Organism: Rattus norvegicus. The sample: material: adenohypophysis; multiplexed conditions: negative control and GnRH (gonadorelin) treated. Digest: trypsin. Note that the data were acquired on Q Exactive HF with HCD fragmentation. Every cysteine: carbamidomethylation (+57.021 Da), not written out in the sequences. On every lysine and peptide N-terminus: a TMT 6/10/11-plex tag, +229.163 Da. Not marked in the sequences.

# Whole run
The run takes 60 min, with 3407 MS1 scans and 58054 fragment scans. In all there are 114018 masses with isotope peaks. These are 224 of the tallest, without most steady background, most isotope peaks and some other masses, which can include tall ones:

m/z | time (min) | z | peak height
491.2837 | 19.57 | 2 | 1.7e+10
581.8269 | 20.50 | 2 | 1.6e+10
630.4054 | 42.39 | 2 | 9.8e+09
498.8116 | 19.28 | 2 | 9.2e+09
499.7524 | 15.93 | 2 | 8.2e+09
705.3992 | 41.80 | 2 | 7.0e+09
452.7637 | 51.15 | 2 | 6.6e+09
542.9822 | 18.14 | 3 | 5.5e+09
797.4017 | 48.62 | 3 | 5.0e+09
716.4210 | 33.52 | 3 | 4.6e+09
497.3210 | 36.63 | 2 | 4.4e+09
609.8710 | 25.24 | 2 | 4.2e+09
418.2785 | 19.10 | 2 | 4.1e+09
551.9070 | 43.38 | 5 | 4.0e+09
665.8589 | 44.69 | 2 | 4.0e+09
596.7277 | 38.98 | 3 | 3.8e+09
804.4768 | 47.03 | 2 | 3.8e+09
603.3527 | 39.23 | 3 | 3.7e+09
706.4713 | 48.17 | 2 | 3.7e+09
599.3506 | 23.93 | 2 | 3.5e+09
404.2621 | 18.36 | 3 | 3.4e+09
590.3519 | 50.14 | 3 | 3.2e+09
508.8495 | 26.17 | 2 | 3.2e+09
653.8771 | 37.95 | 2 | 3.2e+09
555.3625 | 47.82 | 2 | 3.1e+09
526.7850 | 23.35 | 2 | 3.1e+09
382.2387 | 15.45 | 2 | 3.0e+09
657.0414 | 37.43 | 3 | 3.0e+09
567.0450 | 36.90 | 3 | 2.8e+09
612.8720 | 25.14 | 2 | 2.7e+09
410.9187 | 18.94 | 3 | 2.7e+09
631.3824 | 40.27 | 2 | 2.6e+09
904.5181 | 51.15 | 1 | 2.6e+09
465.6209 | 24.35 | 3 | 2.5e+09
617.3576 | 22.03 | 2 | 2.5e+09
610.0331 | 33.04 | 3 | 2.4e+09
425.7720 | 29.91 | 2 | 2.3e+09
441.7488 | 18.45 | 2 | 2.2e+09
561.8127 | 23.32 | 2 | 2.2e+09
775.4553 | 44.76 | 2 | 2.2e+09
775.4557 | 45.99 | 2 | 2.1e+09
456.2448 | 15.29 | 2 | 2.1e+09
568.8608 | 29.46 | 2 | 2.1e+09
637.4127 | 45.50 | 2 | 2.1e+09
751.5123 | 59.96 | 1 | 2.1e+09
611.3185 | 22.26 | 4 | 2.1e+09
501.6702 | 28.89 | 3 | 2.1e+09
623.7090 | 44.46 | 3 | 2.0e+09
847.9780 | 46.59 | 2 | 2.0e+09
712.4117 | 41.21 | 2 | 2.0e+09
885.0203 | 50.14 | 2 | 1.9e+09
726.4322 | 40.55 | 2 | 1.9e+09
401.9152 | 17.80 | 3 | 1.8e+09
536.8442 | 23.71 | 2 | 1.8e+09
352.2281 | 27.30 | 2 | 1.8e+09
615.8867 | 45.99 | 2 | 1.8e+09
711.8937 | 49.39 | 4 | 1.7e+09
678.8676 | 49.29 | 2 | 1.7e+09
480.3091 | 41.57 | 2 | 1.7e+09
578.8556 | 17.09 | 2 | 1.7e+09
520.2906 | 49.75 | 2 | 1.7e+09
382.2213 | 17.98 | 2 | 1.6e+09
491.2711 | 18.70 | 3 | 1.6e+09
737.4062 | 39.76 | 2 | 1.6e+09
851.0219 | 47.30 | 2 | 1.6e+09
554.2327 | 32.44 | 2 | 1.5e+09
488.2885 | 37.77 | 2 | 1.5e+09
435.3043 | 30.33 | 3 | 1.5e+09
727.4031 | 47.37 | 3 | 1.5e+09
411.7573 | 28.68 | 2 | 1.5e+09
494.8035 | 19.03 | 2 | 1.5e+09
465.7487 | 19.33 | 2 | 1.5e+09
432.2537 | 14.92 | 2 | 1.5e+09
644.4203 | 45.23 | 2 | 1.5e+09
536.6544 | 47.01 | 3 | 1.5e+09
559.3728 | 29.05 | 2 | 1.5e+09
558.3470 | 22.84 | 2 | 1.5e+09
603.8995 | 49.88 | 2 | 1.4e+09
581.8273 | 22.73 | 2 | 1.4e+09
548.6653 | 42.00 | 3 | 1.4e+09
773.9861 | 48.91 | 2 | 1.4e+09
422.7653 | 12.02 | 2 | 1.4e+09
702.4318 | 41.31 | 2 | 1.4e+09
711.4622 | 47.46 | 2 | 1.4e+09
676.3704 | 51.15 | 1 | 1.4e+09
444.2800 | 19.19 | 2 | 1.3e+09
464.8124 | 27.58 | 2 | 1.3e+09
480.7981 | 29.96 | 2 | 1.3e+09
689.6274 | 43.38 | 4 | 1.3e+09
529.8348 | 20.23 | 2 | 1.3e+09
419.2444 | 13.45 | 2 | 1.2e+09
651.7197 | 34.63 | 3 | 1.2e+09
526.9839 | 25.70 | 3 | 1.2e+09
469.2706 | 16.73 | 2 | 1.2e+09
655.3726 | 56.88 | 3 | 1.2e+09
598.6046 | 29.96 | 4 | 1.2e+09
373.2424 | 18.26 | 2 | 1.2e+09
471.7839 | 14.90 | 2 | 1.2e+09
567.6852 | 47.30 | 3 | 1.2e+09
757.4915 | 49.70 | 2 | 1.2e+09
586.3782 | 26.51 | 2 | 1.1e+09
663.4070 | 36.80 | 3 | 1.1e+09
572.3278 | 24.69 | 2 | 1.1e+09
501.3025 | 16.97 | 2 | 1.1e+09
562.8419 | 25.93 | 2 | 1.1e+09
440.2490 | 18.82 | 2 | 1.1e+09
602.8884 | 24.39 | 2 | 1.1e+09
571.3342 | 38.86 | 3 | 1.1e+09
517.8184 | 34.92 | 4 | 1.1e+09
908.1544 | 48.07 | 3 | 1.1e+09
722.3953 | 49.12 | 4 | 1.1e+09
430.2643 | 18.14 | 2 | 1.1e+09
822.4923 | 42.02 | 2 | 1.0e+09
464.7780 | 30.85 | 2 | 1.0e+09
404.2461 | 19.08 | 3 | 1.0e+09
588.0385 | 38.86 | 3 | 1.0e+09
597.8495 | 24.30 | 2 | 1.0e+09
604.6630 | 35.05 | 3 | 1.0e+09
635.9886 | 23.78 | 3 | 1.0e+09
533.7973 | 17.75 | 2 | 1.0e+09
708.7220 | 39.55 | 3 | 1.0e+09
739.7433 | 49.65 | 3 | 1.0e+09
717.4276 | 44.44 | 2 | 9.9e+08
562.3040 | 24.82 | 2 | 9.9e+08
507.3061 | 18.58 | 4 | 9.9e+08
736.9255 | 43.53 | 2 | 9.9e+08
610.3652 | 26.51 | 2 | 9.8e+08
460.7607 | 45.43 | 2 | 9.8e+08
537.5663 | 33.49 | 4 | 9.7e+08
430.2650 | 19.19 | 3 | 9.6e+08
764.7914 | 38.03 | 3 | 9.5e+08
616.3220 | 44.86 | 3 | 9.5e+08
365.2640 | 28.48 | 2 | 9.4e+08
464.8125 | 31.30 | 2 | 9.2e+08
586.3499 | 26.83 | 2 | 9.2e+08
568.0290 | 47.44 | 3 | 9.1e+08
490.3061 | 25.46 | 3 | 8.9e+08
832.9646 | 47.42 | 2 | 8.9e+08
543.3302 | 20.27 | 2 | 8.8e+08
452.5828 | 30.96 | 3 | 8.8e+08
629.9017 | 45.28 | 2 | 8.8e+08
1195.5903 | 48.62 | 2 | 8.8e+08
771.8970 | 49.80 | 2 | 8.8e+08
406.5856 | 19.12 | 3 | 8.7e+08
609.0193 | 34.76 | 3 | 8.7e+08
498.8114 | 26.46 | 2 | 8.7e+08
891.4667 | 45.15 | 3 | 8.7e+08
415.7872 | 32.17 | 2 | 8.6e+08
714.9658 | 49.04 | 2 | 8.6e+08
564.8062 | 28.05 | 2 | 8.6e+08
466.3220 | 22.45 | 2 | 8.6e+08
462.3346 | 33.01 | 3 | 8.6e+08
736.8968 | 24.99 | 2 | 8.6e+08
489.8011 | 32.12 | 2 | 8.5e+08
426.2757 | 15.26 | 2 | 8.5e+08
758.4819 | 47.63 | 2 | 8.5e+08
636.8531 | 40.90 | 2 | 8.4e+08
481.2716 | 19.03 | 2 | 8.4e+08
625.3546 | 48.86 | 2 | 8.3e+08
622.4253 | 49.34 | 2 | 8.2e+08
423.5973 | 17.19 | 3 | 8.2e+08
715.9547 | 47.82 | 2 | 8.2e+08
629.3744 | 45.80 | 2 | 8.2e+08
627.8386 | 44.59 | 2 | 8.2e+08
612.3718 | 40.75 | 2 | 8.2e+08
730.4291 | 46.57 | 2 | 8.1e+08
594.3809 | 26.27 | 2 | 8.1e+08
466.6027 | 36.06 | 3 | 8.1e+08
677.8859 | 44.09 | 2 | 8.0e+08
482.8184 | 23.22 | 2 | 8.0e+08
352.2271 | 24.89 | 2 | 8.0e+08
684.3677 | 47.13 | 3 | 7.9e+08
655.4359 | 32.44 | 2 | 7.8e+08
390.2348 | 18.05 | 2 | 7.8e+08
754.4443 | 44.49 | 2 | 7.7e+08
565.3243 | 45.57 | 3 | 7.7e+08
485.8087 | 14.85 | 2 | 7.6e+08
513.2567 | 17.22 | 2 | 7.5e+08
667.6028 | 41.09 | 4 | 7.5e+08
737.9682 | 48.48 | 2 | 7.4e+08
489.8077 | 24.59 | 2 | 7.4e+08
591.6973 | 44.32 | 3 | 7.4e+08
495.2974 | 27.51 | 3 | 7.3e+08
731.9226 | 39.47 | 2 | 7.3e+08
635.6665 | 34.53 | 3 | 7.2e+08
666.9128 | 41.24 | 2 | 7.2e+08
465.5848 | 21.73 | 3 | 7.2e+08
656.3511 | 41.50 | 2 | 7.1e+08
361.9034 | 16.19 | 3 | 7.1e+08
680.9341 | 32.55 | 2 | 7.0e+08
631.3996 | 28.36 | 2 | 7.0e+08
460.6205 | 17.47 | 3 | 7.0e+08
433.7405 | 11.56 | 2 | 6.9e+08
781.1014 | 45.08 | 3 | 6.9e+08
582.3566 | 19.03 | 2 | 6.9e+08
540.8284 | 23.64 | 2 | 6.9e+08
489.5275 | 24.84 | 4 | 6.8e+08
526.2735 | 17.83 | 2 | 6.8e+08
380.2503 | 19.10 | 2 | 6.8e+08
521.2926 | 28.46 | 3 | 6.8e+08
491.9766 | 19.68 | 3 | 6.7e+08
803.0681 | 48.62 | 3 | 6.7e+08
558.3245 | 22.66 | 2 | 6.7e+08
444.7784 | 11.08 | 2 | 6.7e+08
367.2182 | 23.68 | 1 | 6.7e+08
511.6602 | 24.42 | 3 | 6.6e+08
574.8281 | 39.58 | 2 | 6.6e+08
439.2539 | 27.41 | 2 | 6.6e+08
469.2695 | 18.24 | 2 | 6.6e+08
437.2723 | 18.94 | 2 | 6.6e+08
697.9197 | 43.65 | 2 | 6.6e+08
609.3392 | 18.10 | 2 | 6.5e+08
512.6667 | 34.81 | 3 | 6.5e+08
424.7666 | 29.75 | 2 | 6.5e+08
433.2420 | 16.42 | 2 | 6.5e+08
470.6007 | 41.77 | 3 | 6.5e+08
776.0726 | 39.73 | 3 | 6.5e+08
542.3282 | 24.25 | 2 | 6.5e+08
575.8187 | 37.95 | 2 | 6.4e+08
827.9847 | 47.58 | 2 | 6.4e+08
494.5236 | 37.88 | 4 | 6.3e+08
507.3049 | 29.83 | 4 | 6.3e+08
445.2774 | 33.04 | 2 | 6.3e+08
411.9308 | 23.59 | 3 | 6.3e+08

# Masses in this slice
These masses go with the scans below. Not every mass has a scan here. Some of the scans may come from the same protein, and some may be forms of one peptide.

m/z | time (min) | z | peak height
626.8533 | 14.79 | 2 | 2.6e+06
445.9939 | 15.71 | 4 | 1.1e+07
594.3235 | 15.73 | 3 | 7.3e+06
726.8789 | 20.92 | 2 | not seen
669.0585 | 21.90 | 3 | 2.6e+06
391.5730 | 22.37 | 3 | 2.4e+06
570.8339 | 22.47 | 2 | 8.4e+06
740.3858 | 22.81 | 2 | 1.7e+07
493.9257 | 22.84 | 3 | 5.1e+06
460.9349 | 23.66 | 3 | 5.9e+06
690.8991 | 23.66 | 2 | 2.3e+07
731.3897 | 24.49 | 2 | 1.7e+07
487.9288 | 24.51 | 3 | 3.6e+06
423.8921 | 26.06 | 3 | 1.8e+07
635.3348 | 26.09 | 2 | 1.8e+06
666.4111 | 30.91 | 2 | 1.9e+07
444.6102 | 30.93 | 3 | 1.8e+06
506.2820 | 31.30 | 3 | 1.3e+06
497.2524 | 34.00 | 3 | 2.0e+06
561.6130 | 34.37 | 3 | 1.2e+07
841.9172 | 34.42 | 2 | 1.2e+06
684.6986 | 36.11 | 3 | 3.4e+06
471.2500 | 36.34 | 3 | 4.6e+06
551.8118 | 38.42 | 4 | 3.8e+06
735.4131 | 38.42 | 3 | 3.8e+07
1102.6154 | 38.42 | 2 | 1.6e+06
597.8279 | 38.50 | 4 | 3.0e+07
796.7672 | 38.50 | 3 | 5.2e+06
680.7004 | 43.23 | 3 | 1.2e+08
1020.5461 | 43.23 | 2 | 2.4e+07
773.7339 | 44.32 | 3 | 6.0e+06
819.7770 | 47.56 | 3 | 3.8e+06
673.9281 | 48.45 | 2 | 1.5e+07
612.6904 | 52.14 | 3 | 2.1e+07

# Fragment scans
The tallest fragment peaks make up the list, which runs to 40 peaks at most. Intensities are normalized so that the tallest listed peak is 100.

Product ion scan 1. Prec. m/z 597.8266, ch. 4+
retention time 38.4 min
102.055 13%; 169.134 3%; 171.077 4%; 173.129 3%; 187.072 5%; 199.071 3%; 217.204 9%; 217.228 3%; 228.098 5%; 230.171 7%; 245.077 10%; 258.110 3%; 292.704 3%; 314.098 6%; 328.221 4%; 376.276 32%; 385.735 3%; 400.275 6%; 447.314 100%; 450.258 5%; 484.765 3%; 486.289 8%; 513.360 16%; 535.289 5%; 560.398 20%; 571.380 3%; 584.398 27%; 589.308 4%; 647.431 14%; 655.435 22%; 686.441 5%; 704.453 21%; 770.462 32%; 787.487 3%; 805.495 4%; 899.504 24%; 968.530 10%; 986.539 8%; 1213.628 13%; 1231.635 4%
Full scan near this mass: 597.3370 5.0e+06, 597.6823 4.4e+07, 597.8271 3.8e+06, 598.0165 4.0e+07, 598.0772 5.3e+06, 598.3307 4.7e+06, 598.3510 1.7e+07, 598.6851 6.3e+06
What each peak is: 486.289: b3 +AQG, 102.055: Imm-E, 230.171: whole tag
Proposed sequence: AQGLPVTCEVAPHHLFLNR
Confidence: 0.55
From: Multifunctional protein CAD (Cad, A0A8I5ZMM2), if the peptide is right
Another precursor seems to contribute: GILAADESTGSIAK (3+, m/z 597.68): 376.276: y1, 400.275: b2, 447.314: y2, 513.360: b3, 560.398: y3, 584.398: b4, 647.431: y4, 655.435: b5, 704.453: y5, 770.462: b6, 805.495: y6, 899.504: b7, 986.539: b8, 1231.635: b11

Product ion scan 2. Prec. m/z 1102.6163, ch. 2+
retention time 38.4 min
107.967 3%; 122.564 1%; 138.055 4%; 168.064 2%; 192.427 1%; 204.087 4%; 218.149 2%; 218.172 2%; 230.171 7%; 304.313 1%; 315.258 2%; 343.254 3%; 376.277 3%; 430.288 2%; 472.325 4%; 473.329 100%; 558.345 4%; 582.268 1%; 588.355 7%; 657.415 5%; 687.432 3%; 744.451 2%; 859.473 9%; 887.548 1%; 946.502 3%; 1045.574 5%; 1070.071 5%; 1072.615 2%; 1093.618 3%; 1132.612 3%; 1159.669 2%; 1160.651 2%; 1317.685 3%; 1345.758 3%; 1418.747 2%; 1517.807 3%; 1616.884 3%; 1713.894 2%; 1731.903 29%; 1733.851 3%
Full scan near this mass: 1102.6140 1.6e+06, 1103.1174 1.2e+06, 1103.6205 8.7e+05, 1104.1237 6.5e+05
What each peak is: 376.277: y1 +K, 473.329: y2 +P, 588.355: y3 +D, 687.432: y4 +V, 887.548: y6 +TV, 1072.615: y8 +GQ, 1159.669: y9 +S, 1345.758: y11 +SV, 343.254: b1 +L, 430.288: b2 +S, 558.345: b3 +Q, 657.415: b4 +V, 744.451: b5 +S, 859.473: b6 +D, 946.502: b7 +S, 1045.574: b8 +V, 1132.612: b9 +S, 1317.685: b11 +GQ, 1418.747: b12 +T, 1517.807: b13 +V, 1616.884: b14 +V, 1731.903: b15 +D, 1713.894: b15-H2O, 315.258: a1, 1093.618: precursor-H2O++, 230.171: whole tag
Proposed sequence: LSQVSDSVSGQTVVDPK
Confidence: 0.99
From: Pre-mRNA-processing factor 6 (Prpf6, A1A5S1)

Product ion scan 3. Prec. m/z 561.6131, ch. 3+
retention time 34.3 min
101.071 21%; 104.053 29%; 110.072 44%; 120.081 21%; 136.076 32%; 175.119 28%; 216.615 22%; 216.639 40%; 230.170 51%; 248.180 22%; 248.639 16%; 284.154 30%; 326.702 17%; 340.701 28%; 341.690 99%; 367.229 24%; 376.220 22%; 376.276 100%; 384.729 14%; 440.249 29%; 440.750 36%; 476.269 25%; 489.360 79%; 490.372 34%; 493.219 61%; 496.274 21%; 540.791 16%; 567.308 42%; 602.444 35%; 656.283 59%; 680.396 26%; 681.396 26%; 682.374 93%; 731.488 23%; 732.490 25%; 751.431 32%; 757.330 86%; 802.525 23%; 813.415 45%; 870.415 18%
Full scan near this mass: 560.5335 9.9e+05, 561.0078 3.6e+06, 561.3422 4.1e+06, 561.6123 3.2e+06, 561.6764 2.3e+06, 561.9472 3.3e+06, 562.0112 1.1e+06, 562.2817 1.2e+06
What each peak is: 175.119: y1 +R, 493.219: y4 +GCT, 656.283: y5 +Y, 757.330: y6 +T, 870.415: y7 +L, 367.229: b1 +H, 682.374: b4 +LSD, 341.690: b4++, 813.415: b5 +M, 104.053: Imm-M, 110.072: Imm-H, 136.076: Imm-Y, 230.170: whole tag
Proposed sequence: HLSDMLTYGCTR
Confidence: 0.99
From: Elongator complex protein 3 (Elp3, D4ACM1)
Another precursor seems to contribute: EHALAQAELLK (3+, m/z 561.01): 376.276: y1, 489.360: y2, 496.274: b2, 567.308: b3, 602.444: y3, 680.396: b4, 731.488: y4, 751.431: b5, 802.525: y5

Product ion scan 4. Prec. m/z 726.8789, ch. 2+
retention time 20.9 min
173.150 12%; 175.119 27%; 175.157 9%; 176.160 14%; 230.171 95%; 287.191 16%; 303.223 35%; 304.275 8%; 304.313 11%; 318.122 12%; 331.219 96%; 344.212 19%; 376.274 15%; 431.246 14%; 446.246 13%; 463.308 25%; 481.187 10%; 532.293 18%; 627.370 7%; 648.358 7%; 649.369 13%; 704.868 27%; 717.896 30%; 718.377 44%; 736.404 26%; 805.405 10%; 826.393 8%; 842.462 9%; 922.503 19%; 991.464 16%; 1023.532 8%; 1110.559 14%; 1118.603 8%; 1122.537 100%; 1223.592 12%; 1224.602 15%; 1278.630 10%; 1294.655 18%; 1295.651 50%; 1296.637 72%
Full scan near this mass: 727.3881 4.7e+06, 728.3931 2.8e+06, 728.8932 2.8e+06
What each peak is: 175.119: y1 +R, 826.393: y6, 1122.537: y9 +PAQ, 331.219: b1 +T, 627.370: b4 +PAQ, 842.462: b6 +TN, 1118.603: b8 +IY, 1278.630: b9 +C, 318.122: y2-NH3, 481.187: y3-NH3, 303.223: a1, 718.377: precursor-NH3++, 230.171: whole tag
Proposed sequence: TPAQTNIYCR
Confidence: 0.99
From: PML nuclear body scaffold (Pml, F1M589)

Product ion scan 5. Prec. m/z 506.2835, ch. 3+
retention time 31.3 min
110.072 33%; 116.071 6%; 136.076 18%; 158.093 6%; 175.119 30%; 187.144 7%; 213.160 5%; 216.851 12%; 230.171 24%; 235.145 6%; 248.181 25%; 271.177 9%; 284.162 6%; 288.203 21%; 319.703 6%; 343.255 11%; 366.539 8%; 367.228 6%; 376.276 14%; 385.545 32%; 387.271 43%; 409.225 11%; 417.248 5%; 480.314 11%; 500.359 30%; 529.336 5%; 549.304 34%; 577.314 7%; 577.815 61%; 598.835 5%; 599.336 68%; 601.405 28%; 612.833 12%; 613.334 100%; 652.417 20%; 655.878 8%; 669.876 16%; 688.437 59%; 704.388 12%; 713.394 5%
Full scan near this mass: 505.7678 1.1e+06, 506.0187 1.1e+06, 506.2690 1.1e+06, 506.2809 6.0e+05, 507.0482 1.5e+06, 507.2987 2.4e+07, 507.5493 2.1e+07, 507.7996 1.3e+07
What each peak is: 175.119: y1 +R, 343.255: b1 +I, 480.314: b2 +H, 158.093: y1-NH3, 110.072: Imm-H, 136.076: Imm-Y, 230.171: whole tag
Proposed sequence: IHYIELQESR
Confidence: 0.55
From: Gamma-secretase activating protein (Gsap, A0A0G2JWZ3), if the peptide is right

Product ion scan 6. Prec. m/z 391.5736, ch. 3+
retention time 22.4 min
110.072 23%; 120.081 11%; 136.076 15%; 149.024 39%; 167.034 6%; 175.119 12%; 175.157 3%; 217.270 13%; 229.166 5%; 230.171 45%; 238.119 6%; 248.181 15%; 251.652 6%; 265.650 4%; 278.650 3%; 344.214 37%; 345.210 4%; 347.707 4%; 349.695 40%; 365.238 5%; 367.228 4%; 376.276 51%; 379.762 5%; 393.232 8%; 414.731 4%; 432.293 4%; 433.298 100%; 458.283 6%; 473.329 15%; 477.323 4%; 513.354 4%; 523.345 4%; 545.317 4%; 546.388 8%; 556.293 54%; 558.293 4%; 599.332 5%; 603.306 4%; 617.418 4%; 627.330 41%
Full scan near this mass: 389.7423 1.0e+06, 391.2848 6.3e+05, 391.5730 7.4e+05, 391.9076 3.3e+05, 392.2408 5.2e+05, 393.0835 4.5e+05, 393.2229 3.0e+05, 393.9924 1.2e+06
What each peak is: 376.276: y1 +K, 433.298: y2 +G, 617.418: y4 +AI, 344.214: b1 +N, 556.293: b3 +PD, 627.330: b4 +A, 599.332: a4, 230.171: whole tag
Proposed sequence: NPDAIGK
Confidence: 0.99
From: NADH dehydrogenase [ubiquinone] 1 alpha subcomplex subunit 9, mitochondrial (Ndufa9, Q5BK63) (or a close relative)

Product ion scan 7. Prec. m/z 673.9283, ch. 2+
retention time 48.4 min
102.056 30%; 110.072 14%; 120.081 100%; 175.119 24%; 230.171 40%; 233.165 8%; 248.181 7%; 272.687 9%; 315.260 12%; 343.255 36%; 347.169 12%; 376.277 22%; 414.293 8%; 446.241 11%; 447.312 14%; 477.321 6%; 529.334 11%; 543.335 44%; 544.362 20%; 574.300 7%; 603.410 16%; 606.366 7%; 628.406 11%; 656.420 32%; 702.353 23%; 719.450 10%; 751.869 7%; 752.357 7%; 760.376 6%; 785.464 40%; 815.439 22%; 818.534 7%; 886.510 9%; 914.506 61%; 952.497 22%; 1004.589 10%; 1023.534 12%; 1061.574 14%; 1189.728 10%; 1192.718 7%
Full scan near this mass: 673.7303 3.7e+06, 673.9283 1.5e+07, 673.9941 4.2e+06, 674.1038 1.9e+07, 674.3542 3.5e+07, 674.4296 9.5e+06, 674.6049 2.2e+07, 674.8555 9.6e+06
What each peak is: 376.277: y1 +K, 477.321: y2 +T, 606.366: y3 +E, 719.450: y4 +L, 1004.589: y6 +WV, 343.255: b1 +L, 529.334: b2 +W, 628.406: b3 +V, 315.260: a1, 102.056: Imm-E, 230.171: whole tag
Proposed sequence: LWVLETK
Confidence: 0.99
From: WD repeat-containing protein 43 (Wdr43, G3V920)

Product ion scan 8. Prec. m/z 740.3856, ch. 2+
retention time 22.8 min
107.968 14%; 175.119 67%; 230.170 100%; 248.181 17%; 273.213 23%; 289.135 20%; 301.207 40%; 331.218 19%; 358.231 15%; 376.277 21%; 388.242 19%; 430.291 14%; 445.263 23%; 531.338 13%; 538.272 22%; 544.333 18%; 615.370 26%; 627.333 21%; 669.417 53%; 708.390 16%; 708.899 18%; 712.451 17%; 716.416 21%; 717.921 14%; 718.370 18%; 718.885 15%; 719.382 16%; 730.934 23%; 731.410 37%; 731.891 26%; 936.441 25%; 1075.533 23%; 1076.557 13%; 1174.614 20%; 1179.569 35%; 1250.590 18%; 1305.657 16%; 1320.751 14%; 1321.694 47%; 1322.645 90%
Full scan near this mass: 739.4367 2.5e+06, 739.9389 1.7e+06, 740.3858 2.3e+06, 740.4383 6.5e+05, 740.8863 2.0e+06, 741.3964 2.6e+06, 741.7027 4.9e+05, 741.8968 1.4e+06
What each peak is: 175.119: y1 +R, 936.441: y8, 1179.569: y11 +GSV, 301.207: b1 +A, 358.231: b2 +G, 445.263: b3 +S, 544.333: b4 +V, 615.370: b5 +A, 716.416: b6 +T, 1075.533: b9 +CQA, 1174.614: b10 +V, 1305.657: b11 +M, 289.135: y2-NH3, 273.213: a1, 230.170: whole tag
Proposed sequence: AGSVATCQAVMR
Confidence: 0.99
From: Pre-mRNA-processing factor 6 (Prpf6, A1A5S1)

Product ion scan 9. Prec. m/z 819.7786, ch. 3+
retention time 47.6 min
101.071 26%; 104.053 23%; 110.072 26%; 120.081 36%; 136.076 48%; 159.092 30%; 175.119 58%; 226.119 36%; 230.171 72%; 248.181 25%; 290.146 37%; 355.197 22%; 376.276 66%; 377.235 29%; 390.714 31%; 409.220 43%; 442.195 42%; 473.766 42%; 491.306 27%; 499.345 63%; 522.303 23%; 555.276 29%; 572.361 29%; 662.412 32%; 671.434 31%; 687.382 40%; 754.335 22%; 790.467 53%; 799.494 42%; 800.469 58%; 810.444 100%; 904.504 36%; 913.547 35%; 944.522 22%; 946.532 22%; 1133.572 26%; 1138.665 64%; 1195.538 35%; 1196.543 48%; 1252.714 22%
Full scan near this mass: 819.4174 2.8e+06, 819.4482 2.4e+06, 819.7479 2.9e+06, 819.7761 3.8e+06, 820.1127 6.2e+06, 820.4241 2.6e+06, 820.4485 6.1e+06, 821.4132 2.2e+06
What each peak is: 175.119: y1 +R, 687.382: y6, 800.469: y7 +L, 913.547: y8 +I, 1138.665: y10 +PQ, 1252.714: y11 +N, 572.361: b3 +QLT, 671.434: b4 +V, 799.494: b5 +Q, 946.532: b6 +M[Oxidation], 101.071: Imm-Q, 104.053: Imm-M, 230.171: whole tag
Proposed sequence: QLTVQM[Oxidation]MQNPQILAALQER
Confidence: 0.98
From: Nucleosome assembly protein 1-like 1 (Nap1l1, Q9Z2G8)
Another precursor seems to contribute: GLVYQNLNEPASWTFTDDR (3+, m/z 819.08): 290.146: y2, 499.345: b3, 662.412: b4, 790.467: b5, 1195.538: y10

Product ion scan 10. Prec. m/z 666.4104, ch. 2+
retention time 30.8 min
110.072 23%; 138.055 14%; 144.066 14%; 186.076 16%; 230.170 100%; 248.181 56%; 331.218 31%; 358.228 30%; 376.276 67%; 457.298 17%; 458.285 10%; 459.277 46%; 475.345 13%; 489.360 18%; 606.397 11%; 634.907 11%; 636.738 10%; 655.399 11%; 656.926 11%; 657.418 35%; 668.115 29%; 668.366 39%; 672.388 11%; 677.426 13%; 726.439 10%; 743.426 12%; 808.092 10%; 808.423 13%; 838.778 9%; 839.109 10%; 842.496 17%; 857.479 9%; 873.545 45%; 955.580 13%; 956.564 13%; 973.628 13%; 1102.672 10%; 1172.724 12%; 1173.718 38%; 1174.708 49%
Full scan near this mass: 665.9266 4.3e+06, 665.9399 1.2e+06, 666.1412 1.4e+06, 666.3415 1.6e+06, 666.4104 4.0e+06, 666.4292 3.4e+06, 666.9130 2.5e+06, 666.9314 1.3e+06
What each peak is: 376.276: y1 +K, 475.345: y2 +V, 677.426: y4 +AM, 873.545: y6 +PV, 331.218: b1 +T, 459.277: b2 +Q, 655.399: b4 +PV, 726.439: b5 +A, 857.479: b6 +M, 230.170: whole tag
Proposed sequence: TQPVAMVK
Confidence: 0.99
From: PML nuclear body scaffold (Pml, F1M589)

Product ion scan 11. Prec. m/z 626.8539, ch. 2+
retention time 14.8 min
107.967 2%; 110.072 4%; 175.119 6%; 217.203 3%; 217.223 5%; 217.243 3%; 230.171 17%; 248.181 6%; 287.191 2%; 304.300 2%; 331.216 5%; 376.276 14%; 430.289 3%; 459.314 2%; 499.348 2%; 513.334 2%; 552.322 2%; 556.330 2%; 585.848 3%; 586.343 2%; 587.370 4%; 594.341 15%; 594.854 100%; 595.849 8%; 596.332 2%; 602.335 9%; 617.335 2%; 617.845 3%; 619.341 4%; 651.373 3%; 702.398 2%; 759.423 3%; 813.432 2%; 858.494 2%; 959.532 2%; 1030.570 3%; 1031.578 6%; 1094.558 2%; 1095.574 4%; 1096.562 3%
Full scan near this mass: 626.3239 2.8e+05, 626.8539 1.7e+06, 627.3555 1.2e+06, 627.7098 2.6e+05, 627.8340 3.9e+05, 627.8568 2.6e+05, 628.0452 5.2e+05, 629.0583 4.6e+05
What each peak is: 376.276: y1 +K, 651.373: y3 +QM[Oxidation], 331.216: b1 +T, 430.289: b2 +V, 602.335: b4 +GD, 587.370: y3-CH4SO, 702.398: y4-CH4SO, 759.423: y5-CH4SO, 858.494: y6-CH4SO, 813.432: b6-CH4SO, 459.314: a3, 594.854: precursor-CH4SO++, 617.845: precursor-H2O++, 230.171: whole tag
Proposed sequence: TVGDQM[Oxidation]K
Confidence: 0.90
From: Pre-mRNA-processing factor 6 (Prpf6, A1A5S1)

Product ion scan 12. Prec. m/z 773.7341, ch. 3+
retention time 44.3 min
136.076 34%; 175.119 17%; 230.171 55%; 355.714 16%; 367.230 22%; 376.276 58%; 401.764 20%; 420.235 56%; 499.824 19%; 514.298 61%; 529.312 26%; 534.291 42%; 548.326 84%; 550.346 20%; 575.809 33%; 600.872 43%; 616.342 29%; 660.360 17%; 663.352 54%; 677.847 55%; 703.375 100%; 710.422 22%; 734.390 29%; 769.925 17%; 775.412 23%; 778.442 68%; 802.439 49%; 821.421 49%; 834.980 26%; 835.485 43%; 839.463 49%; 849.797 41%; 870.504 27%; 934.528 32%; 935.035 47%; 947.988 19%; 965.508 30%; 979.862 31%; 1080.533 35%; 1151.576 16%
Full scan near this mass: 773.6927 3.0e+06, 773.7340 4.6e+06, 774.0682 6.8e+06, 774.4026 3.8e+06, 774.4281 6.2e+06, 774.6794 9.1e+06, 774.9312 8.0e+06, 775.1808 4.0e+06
What each peak is: 175.119: y1 +R, 529.312: y5, 616.342: y6 +S, 703.375: y7 +S, 802.439: y8 +V, 965.508: y9 +Y, 1080.533: y10 +D, 1151.576: y11 +A, 367.230: b1 +H, 514.298: b2 +F, 710.422: b4 +PV, 355.714: b4++, 839.463: b5 +E, 420.235: b5++, 534.291: b7++ +ID, 677.847: b10++ +TAD, 934.528: b6-H2O, 575.809: b8-H2O++, 136.076: Imm-Y, 230.171: whole tag
Proposed sequence: HFPVEIDTADYVSSGPSIR
Confidence: 0.99
From: Mitochondrial ribosomal protein S35 (Predicted) (Mrps35, A6IN39)

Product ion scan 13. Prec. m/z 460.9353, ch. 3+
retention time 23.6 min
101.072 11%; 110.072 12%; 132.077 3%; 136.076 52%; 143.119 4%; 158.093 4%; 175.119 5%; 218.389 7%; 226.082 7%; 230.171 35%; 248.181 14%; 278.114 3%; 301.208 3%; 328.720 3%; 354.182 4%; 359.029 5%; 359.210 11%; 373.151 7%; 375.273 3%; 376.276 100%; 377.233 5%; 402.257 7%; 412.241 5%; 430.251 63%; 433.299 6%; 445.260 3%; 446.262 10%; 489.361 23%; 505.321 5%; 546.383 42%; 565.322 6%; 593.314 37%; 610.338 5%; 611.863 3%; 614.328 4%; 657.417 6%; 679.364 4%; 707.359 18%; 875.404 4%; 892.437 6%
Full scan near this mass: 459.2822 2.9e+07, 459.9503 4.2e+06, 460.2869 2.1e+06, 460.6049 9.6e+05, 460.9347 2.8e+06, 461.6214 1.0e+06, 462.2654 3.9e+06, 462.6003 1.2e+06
What each peak is: 376.276: y1 +K, 489.361: y2 +L, 546.383: y3 +G, 359.210: b1 +E, 430.251: b2 +A, 593.314: b3 +Y, 707.359: b4 +N, 892.437: b6 +QG, 657.417: y4-NH3, 412.241: b2-H2O, 875.404: b6-NH3, 402.257: a2, 565.322: a3, 679.364: a4, 278.114: int. YN, 101.072: Imm-Q, 136.076: Imm-Y, 230.171: whole tag
Proposed sequence: EAYNQGLK
Confidence: 0.99
From: Pre-mRNA-processing factor 6 (Prpf6, A1A5S1)

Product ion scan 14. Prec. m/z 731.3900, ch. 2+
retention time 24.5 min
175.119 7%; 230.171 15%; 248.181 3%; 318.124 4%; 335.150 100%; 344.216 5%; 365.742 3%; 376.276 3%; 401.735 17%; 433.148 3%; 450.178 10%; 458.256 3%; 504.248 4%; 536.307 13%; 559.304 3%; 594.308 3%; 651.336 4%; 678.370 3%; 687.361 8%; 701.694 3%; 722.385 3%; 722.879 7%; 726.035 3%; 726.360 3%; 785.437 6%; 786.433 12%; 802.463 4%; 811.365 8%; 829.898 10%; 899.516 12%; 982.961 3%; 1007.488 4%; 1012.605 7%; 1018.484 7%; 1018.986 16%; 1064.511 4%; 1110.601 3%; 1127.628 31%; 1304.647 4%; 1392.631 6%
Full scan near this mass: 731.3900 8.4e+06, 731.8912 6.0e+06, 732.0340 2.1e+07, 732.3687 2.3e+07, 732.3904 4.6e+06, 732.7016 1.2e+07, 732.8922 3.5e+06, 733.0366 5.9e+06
What each peak is: 175.119: y1 +R, 335.150: y2 +C, 450.178: y3 +N[Deamidated], 344.216: b1 +N, 458.256: b2 +N, 559.304: b3 +T, 687.361: b4 +Q, 786.433: b5 +V, 899.516: b6 +L, 1012.605: b7 +I, 1127.628: b8 +N[Deamidated], 318.124: y2-NH3, 433.148: y3-NH3, 1110.601: b8-NH3, 722.385: precursor-H2O++, 722.879: precursor-NH3++, 230.171: whole tag
Proposed sequence: NNTQVLIN[Deamidated]CR
Confidence: 0.99
From: snRNP core protein D2 (Snrpd2, A0ABK0LAP5)

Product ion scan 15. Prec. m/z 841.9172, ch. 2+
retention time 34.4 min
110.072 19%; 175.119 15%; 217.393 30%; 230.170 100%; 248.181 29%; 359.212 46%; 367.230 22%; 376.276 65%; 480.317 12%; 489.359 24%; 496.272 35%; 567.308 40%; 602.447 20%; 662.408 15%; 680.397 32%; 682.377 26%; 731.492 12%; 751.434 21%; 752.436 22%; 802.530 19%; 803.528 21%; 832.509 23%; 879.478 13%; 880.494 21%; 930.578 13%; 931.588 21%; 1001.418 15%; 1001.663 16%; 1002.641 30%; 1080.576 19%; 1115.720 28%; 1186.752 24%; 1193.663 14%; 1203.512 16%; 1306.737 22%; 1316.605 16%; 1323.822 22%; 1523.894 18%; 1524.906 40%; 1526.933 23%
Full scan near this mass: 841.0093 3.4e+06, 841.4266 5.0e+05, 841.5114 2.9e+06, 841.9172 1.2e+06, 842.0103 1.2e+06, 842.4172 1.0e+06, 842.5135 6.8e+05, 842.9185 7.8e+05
The same neutral mass as scan 3, at another charge and at about the same time. Shared peaks include scan 3's b1, b4 and y1.
What each peak is: 175.119: y1 +R, 1203.512: y10, 1316.605: y11 +L, 367.230: b1 +H, 480.317: b2 +L, 682.377: b4 +SD, 110.072: Imm-H, 230.170: whole tag
Proposed sequence: HLSDMLTYGCTR
Confidence: 0.90
From: Elongator complex protein 3 (Elp3, D4ACM1)
Another precursor seems to contribute: EHALAQAELLK (2+, m/z 841.01): 376.276: y1, 489.359: y2, 496.272: b2, 567.308: b3, 602.447: y3, 680.397: b4, 731.492: y4, 751.434: b5, 802.530: y5

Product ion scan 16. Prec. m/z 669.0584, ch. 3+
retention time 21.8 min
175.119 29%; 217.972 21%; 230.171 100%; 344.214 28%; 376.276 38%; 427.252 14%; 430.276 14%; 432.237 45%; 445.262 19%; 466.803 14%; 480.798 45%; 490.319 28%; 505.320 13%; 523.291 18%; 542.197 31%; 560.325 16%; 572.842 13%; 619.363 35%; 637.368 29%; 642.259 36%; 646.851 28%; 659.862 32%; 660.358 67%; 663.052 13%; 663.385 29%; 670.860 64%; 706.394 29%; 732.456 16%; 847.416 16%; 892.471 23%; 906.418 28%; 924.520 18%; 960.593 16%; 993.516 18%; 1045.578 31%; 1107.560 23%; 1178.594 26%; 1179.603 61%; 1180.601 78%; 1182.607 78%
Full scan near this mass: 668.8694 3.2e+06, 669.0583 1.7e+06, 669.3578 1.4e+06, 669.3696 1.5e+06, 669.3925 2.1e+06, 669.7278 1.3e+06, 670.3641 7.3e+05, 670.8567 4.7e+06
What each peak is: 376.276: y1 +K, 505.320: y2 +E, 619.363: y3 +N, 732.456: y4 +L, 1045.578: y7 +PSE, 523.291: y7++, 430.276: b4++, 960.593: b5 +T, 480.798: b5++, 572.842: b7++ +PS, 637.368: b8++ +E, 663.052: precursor-H2O+++, 663.385: precursor-NH3+++, 230.171: whole tag
Proposed sequence: KNSATPSELNEK
Confidence: 0.99
From: Optineurin (Optn, Q8R5M4)

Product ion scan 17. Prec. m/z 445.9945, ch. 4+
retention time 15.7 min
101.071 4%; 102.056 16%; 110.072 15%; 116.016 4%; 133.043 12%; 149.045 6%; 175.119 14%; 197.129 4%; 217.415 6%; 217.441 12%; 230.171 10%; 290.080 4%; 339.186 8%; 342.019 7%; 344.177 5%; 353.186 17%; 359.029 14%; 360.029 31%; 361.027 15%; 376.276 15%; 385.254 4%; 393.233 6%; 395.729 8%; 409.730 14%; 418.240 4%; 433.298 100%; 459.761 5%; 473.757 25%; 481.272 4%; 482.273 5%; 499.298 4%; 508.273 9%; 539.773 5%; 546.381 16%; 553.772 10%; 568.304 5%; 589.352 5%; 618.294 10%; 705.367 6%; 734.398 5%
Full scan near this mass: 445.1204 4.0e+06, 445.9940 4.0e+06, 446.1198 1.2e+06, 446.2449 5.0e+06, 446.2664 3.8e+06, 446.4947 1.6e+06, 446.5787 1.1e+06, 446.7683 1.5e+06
What each peak is: 376.276: y1 +K, 433.298: y2 +G, 546.381: y3 +I, 481.272: b2 +NH, 568.304: b3 +S, 705.367: b4 +H, 353.186: b4++, 409.730: b5++ +L, 473.757: b6++ +Q, 553.772: b7++ +C, 618.294: b8++ +E, 344.177: b4-H2O++, 290.080: int. CE, 101.071: Imm-Q, 102.056: Imm-E, 110.072: Imm-H, 133.043: Imm-C(cam), 230.171: whole tag
Proposed sequence: NHSHLQCEIGK
Confidence: 0.99
From: PML nuclear body scaffold (Pml, F1M589)

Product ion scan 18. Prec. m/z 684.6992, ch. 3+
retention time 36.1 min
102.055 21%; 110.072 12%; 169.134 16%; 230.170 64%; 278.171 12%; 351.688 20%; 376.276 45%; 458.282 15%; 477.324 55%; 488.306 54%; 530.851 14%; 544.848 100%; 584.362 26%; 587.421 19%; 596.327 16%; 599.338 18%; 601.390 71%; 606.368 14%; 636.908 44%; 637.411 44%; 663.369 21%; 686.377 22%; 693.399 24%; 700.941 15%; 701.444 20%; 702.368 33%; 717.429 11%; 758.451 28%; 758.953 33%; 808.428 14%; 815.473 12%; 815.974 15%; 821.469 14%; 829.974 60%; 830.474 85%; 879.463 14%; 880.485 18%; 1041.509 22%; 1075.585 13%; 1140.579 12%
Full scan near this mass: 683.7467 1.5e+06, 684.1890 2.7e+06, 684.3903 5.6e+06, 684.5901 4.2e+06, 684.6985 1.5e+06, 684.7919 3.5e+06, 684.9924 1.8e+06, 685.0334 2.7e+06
What each peak is: 596.327: y5, 1041.509: y10, 1140.579: y11 +V, 458.282: b2 +DI, 702.368: b4 +PM[Oxidation], 663.369: precursor-CH4SO+++, 110.072: Imm-H, 230.170: whole tag
Proposed sequence: DIPM[Oxidation]PLVSSGVDHGNLR
Confidence: 0.90
From: Elongator complex protein 3 (Elp3, D4ACM1)
Another precursor seems to contribute: KPYQLIAQDNEPEKPVADSETK (5+, m/z 684.19): 376.276: y1, 477.324: y2, 606.368: y3, 693.399: y4, 808.428: y5, 879.463: y6, 1075.585: y8

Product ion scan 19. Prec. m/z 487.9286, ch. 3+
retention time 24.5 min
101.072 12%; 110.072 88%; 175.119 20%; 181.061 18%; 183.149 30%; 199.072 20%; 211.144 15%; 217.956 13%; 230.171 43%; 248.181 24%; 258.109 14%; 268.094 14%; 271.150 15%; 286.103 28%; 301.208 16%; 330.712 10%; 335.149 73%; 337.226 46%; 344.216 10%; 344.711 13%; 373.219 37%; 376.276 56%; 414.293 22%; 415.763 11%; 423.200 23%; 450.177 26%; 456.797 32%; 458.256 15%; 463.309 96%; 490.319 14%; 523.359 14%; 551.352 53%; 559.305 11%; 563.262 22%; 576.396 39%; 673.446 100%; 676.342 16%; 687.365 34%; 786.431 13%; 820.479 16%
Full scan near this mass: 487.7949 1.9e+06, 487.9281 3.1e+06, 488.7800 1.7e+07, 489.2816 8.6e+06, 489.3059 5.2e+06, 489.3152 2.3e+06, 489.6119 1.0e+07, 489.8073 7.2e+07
The same neutral mass as scan 14, at another charge and at about the same time. Recurring here: that scan's b1, b2, b3, b4, b5, y1, y2 and y3.
What each peak is: 175.119: y1 +R, 335.149: y2 +C, 450.177: y3 +N[Deamidated], 563.262: y4 +I, 676.342: y5 +L, 344.216: b1 +N, 458.256: b2 +N, 559.305: b3 +T, 687.365: b4 +Q, 786.431: b5 +V, 101.072: Imm-Q, 230.171: whole tag
Proposed sequence: NNTQVLIN[Deamidated]CR
Confidence: 0.99
From: snRNP core protein D2 (Snrpd2, A0ABK0LAP5)

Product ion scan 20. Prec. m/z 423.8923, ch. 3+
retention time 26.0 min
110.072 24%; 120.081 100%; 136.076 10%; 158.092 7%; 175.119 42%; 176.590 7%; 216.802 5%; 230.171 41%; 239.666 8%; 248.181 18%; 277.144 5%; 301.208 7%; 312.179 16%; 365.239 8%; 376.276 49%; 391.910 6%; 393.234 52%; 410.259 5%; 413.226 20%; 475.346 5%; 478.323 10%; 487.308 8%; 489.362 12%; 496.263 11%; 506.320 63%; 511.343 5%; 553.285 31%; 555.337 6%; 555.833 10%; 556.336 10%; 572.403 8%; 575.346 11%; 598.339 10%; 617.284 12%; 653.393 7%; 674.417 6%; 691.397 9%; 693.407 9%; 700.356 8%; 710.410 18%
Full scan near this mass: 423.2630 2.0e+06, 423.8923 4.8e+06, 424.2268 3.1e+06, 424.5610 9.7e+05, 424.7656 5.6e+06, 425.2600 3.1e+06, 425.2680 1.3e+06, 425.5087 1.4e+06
What each peak is: 175.119: y1 +R, 312.179: y2 +H, 413.226: y3 +T, 617.284: y5 +GM[Oxidation], 393.234: b1 +Y, 506.320: b2 +I, 653.393: b3 +F, 710.410: b4 +G, 158.092: y1-NH3, 496.263: y4-CH4SO, 553.285: y5-CH4SO, 700.356: y6-CH4SO, 365.239: a1, 478.323: a2, 110.072: Imm-H, 120.081: Imm-F, 136.076: Imm-Y, 230.171: whole tag
Proposed sequence: YIFGM[Oxidation]THR
Confidence: 0.99
From: NADH dehydrogenase [ubiquinone] 1 alpha subcomplex subunit 9, mitochondrial (Ndufa9, Q5BK63)

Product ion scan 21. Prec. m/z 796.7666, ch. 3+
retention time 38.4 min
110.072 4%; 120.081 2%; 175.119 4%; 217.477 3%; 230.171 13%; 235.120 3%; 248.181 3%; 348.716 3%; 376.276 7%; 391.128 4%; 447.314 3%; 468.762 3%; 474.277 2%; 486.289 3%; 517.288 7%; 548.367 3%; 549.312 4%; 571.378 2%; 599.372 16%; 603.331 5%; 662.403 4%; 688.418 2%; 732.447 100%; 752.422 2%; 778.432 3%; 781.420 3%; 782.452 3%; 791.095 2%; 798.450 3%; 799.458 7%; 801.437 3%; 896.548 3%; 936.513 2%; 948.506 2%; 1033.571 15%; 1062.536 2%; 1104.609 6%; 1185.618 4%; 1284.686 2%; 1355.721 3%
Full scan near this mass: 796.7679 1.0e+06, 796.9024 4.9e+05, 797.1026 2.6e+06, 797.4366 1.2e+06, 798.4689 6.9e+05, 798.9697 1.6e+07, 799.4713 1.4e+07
What each peak is: 175.119: y1 +R, 549.312: y4 +FLN, 662.403: y5 +L, 799.458: y6 +H, 936.513: y7 +H, 468.762: y7++, 1033.571: y8 +P, 517.288: y8++, 1104.609: y9 +A, 486.289: b3 +AQG, 599.372: b4 +L, 896.548: b7 +PVT, 1185.618: b9 +CE, 1284.686: b10 +V, 1355.721: b11 +A, 571.378: a4, 791.095: precursor-NH3+++, 391.128: int. TCE, 110.072: Imm-H, 120.081: Imm-F, 230.171: whole tag
Proposed sequence: AQGLPVTCEVAPHHLFLNR
Confidence: 0.99
From: Multifunctional protein CAD (Cad, A0A8I5ZMM2)

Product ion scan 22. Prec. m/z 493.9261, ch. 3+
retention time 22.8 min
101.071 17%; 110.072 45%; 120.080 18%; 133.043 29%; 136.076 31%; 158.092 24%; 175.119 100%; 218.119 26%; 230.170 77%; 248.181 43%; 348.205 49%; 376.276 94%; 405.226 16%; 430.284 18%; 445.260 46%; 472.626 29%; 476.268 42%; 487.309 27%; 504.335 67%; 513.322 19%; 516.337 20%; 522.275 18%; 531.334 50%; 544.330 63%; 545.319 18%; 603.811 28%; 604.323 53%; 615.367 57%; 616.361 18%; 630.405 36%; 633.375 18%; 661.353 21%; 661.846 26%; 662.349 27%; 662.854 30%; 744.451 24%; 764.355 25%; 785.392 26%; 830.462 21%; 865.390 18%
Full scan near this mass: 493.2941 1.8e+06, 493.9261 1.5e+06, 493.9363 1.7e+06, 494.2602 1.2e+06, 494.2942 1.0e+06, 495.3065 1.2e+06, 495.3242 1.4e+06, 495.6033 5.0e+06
Same neutral mass as scan 8, in a different charge state and at about the same time. Recurring here: scan 8's b3, b4, b5 and y1.
What each peak is: 175.119: y1 +R, 405.226: y3 +VM, 476.268: y4 +A, 604.323: y5 +Q, 764.355: y6 +C, 445.260: b3 +AGS, 544.330: b4 +V, 615.367: b5 +A, 158.092: y1-NH3, 516.337: a4, 101.071: Imm-Q, 133.043: Imm-C(cam), 230.170: whole tag
Proposed sequence: AGSVATCQAVMR
Confidence: 0.99
From: Pre-mRNA-processing factor 6 (Prpf6, A1A5S1)

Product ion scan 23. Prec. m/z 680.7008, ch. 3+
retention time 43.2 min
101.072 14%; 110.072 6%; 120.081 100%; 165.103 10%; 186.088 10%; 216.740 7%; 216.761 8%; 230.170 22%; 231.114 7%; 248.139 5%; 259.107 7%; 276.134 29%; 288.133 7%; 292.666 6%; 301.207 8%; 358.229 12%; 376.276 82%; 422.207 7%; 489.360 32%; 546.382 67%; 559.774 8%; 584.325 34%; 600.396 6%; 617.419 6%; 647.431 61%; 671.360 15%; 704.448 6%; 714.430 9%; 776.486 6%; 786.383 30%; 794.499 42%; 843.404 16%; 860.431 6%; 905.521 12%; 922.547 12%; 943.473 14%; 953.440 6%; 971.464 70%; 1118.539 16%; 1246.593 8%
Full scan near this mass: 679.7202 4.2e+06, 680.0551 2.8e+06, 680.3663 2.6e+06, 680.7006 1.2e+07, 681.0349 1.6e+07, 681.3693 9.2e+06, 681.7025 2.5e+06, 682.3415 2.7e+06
What each peak is: 376.276: y1 +K, 489.360: y2 +I, 546.382: y3 +G, 647.431: y4 +T, 794.499: y5 +F, 301.207: b1 +A, 358.229: b2 +G, 584.325: b4 +PE, 671.360: b5 +S, 786.383: b6 +D, 843.404: b7 +G, 971.464: b8 +Q, 1118.539: b9 +F, 1246.593: b10 +Q, 776.486: y5-H2O, 943.473: a8, 186.088: int. GQ, 248.139: int. QF-CO, 276.134: int. QF, 101.072: Imm-Q, 120.081: Imm-F, 230.170: whole tag
Proposed sequence: AGPESDGQFQFTGIK
Confidence: 0.99
From: ATP synthase F(0) complex subunit k, mitochondrial (Atp5mk, Q9JJW3)

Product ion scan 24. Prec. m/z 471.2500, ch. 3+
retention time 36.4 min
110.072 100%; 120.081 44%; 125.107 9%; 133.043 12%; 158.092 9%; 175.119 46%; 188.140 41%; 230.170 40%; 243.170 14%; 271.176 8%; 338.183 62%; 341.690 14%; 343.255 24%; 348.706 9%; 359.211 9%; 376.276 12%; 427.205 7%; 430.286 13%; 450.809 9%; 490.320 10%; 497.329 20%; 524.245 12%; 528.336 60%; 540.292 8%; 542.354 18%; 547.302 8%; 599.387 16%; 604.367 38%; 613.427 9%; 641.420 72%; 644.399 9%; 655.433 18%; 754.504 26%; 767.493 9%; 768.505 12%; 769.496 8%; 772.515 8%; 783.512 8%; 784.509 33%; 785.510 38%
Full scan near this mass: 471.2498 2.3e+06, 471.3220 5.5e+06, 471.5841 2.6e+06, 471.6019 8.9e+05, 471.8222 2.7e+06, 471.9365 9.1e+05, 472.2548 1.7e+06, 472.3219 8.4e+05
What each peak is: 175.119: y1 +R, 338.183: y2 +Y, 524.245: y4 +AN[Deamidated], 490.320: b2 +FL, 604.367: b3 +N, 158.092: y1-NH3, 110.072: Imm-H, 120.081: Imm-F, 230.170: whole tag
Proposed sequence: FLNHFAN[Deamidated]YR
Confidence: 0.98
From: NADH dehydrogenase [ubiquinone] 1 alpha subcomplex subunit 9, mitochondrial (Ndufa9, Q5BK63)

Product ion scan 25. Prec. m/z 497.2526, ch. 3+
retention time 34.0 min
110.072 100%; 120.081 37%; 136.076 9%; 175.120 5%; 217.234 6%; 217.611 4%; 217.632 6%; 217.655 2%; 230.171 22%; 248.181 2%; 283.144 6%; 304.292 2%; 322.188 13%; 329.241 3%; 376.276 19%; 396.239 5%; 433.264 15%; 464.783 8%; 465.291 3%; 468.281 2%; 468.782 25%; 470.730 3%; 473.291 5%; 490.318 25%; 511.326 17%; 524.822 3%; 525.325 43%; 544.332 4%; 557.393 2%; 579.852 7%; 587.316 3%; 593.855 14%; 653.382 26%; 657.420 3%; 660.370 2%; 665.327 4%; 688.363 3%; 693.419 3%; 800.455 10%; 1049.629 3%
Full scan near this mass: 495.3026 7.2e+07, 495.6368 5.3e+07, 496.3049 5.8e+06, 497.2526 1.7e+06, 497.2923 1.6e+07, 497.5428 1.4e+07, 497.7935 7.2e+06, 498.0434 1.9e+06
What each peak is: 175.120: y1 +R, 322.188: y2 +F, 665.327: y5 +DLD, 587.316: b3 +WGN, 688.363: b4 +T, 470.730: b6++ +HD, 660.370: a4, 110.072: Imm-H, 120.081: Imm-F, 230.171: whole tag
Proposed sequence: WGNTHDLDFR
Confidence: 0.80
From: Multifunctional protein CAD (Cad, A0A8I5ZMM2), if the peptide is right

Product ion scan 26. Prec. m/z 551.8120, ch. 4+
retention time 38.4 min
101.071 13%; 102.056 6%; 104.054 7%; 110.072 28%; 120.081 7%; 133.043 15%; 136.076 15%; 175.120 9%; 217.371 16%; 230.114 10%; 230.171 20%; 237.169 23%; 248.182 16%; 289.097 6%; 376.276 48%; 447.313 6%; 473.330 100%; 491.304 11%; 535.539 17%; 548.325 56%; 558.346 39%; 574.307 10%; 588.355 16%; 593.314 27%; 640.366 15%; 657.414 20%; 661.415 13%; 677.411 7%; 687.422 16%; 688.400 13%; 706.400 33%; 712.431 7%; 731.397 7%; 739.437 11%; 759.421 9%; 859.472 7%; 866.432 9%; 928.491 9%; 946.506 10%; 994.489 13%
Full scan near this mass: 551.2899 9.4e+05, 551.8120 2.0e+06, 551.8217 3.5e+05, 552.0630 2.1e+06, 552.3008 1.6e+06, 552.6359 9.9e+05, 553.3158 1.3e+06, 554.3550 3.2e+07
Same neutral mass as scan 2, at another charge and at about the same time. The peaks in common include that scan's b3, b4, b6, b7, y1, y2, y3 and y4.
What each peak is: 376.276: y1 +K, 473.330: y2 +P, 237.169: y2++, 588.355: y3 +D, 687.422: y4 +V, 558.346: b3 +LSQ, 657.414: b4 +V, 859.472: b6 +SD, 946.506: b7 +S, 928.491: b7-H2O, 230.114: int. QT, 101.071: Imm-Q, 230.171: whole tag
Proposed sequence: LSQVSDSVSGQTVVDPK
Confidence: 0.99
From: Pre-mRNA-processing factor 6 (Prpf6, A1A5S1)

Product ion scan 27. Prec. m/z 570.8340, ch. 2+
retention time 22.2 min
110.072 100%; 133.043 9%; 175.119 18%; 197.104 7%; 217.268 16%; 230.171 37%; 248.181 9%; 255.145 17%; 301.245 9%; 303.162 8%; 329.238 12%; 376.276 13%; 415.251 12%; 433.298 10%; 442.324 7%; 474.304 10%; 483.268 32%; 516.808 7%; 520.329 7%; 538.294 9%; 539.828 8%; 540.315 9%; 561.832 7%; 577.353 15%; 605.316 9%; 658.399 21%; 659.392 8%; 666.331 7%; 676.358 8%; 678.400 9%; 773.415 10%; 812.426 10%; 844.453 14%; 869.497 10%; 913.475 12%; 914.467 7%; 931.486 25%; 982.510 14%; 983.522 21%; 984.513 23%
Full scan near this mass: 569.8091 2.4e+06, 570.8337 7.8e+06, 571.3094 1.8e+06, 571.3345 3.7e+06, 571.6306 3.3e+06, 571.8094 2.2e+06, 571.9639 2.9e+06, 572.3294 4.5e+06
What each peak is: 175.119: y1 +R, 483.268: y4 +PNP, 812.426: y7 +LSE, 329.238: b1 +V, 442.324: b2 +L, 658.399: b4 +SE, 869.497: b6 +PN, 255.145: y2-NH3, 301.245: a1, 561.832: precursor-H2O++, 230.171: whole tag
Proposed sequence: VLSEPNPR
Confidence: 0.98
From: Multifunctional protein CAD (Cad, A0A8I5ZMM2)

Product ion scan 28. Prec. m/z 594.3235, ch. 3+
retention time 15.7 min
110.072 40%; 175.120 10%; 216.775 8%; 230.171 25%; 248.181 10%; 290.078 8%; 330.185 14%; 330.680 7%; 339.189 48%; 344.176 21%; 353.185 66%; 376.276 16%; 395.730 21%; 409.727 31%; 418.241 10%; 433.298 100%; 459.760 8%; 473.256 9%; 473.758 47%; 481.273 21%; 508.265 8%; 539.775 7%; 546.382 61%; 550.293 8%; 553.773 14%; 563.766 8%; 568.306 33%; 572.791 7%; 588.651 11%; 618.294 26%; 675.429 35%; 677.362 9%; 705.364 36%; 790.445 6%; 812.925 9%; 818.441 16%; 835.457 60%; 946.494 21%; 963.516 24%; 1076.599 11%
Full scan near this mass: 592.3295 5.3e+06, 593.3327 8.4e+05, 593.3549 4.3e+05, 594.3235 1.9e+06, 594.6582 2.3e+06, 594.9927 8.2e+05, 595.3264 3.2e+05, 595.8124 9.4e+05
Same neutral mass as scan 17, at another charge and at about the same time. Shared peaks include scan 17's b4++, b5++, b6++, b7++, b8++, y1, y2 and y3.
What each peak is: 376.276: y1 +K, 433.298: y2 +G, 546.382: y3 +I, 675.429: y4 +E, 835.457: y5 +C, 963.516: y6 +Q, 1076.599: y7 +L, 481.273: b2 +NH, 568.306: b3 +S, 705.364: b4 +H, 353.185: b4++, 818.441: b5 +L, 409.727: b5++, 473.758: b6++ +Q, 553.773: b7++ +C, 618.294: b8++ +E, 473.256: y6-H2O++, 550.293: b3-H2O, 588.651: precursor-NH3+++, 110.072: Imm-H, 230.171: whole tag
Proposed sequence: NHSHLQCEIGK
Confidence: 0.99
From: PML nuclear body scaffold (Pml, F1M589)

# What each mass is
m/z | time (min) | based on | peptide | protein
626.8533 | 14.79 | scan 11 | TVGDQM[Oxidation]K | Prpf6
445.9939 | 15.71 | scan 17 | NHSHLQCEIGK | Pml
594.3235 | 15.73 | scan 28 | NHSHLQCEIGK | Pml
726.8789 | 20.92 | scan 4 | TPAQTNIYCR | Pml
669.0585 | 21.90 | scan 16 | KNSATPSELNEK | Optn
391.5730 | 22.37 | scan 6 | NPDAIGK | Ndufa9 (or a close relative)
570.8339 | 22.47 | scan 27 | VLSEPNPR | Cad
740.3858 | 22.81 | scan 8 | AGSVATCQAVMR | Prpf6
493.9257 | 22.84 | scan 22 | AGSVATCQAVMR | Prpf6
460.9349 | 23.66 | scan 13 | EAYNQGLK | Prpf6
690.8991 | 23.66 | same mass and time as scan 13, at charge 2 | EAYNQGLK | Prpf6
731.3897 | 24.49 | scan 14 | NNTQVLIN[Deamidated]CR | Snrpd2
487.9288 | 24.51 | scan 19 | NNTQVLIN[Deamidated]CR | Snrpd2
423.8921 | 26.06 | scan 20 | YIFGM[Oxidation]THR | Ndufa9
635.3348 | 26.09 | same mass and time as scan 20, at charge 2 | YIFGM[Oxidation]THR | Ndufa9
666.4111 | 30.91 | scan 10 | TQPVAMVK | Pml
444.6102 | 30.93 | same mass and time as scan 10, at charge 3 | TQPVAMVK | Pml
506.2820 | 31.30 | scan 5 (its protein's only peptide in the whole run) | IHYIELQESR (uncertain) | Gsap, if the peptide is right (rests on one peptide)
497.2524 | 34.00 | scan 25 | WGNTHDLDFR (uncertain) | Cad, if the peptide is right
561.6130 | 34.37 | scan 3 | HLSDMLTYGCTR | Elp3
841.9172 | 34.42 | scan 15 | HLSDMLTYGCTR | Elp3
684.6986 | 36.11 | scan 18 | DIPM[Oxidation]PLVSSGVDHGNLR | Elp3
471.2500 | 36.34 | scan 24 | FLNHFAN[Deamidated]YR | Ndufa9
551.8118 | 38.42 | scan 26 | LSQVSDSVSGQTVVDPK | Prpf6
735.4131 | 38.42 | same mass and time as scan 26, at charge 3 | LSQVSDSVSGQTVVDPK | Prpf6
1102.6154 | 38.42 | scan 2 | LSQVSDSVSGQTVVDPK | Prpf6
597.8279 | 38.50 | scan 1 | AQGLPVTCEVAPHHLFLNR (uncertain) | Cad, if the peptide is right
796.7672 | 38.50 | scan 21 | AQGLPVTCEVAPHHLFLNR | Cad
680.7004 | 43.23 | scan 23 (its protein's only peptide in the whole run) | AGPESDGQFQFTGIK | Atp5mk (rests on one peptide)
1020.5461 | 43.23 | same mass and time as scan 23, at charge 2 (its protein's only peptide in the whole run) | AGPESDGQFQFTGIK | Atp5mk (rests on one peptide)
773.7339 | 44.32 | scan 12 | HFPVEIDTADYVSSGPSIR | Mrps35
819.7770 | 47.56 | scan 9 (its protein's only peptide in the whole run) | QLTVQM[Oxidation]MQNPQILAALQER | Nap1l1 (rests on one peptide)
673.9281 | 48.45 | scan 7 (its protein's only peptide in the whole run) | LWVLETK | Wdr43 (rests on one peptide)
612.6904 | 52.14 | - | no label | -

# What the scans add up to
- Scans 2, 8, 11, 13, 22 and 26: 4 peptides of Pre-mRNA-processing factor 6 (Prpf6, A1A5S1). These scans cover residues 55-61, 255-271, 516-527 and 730-737 of its 941 residues.
- Scans 3, 15 and 18: 2 peptides of Elongator complex protein 3 (Elp3, D4ACM1). These scans cover residues 238-249 and 375-391 of its 554 residues.
- Scans 4, 10, 17 and 28: 3 peptides of PML nuclear body scaffold (Pml, F1M589). These scans cover residues 217-226, 242-252 and 491-498 of its 934 residues.
- Scans 6, 20 and 24: 3 peptides of NADH dehydrogenase [ubiquinone] 1 alpha subcomplex subunit 9, mitochondrial (Ndufa9, Q5BK63). These scans cover residues 213-221, 255-261 and 279-286 of its 377 residues. 1 of the peptides could also come from a close relative.
- Scans 21 and 27: 2 peptides of Multifunctional protein CAD (Cad, A0A8I5ZMM2). These scans cover residues 318-325 and 1708-1726 of its 2321 residues. Scans 1 and 25 may belong here too.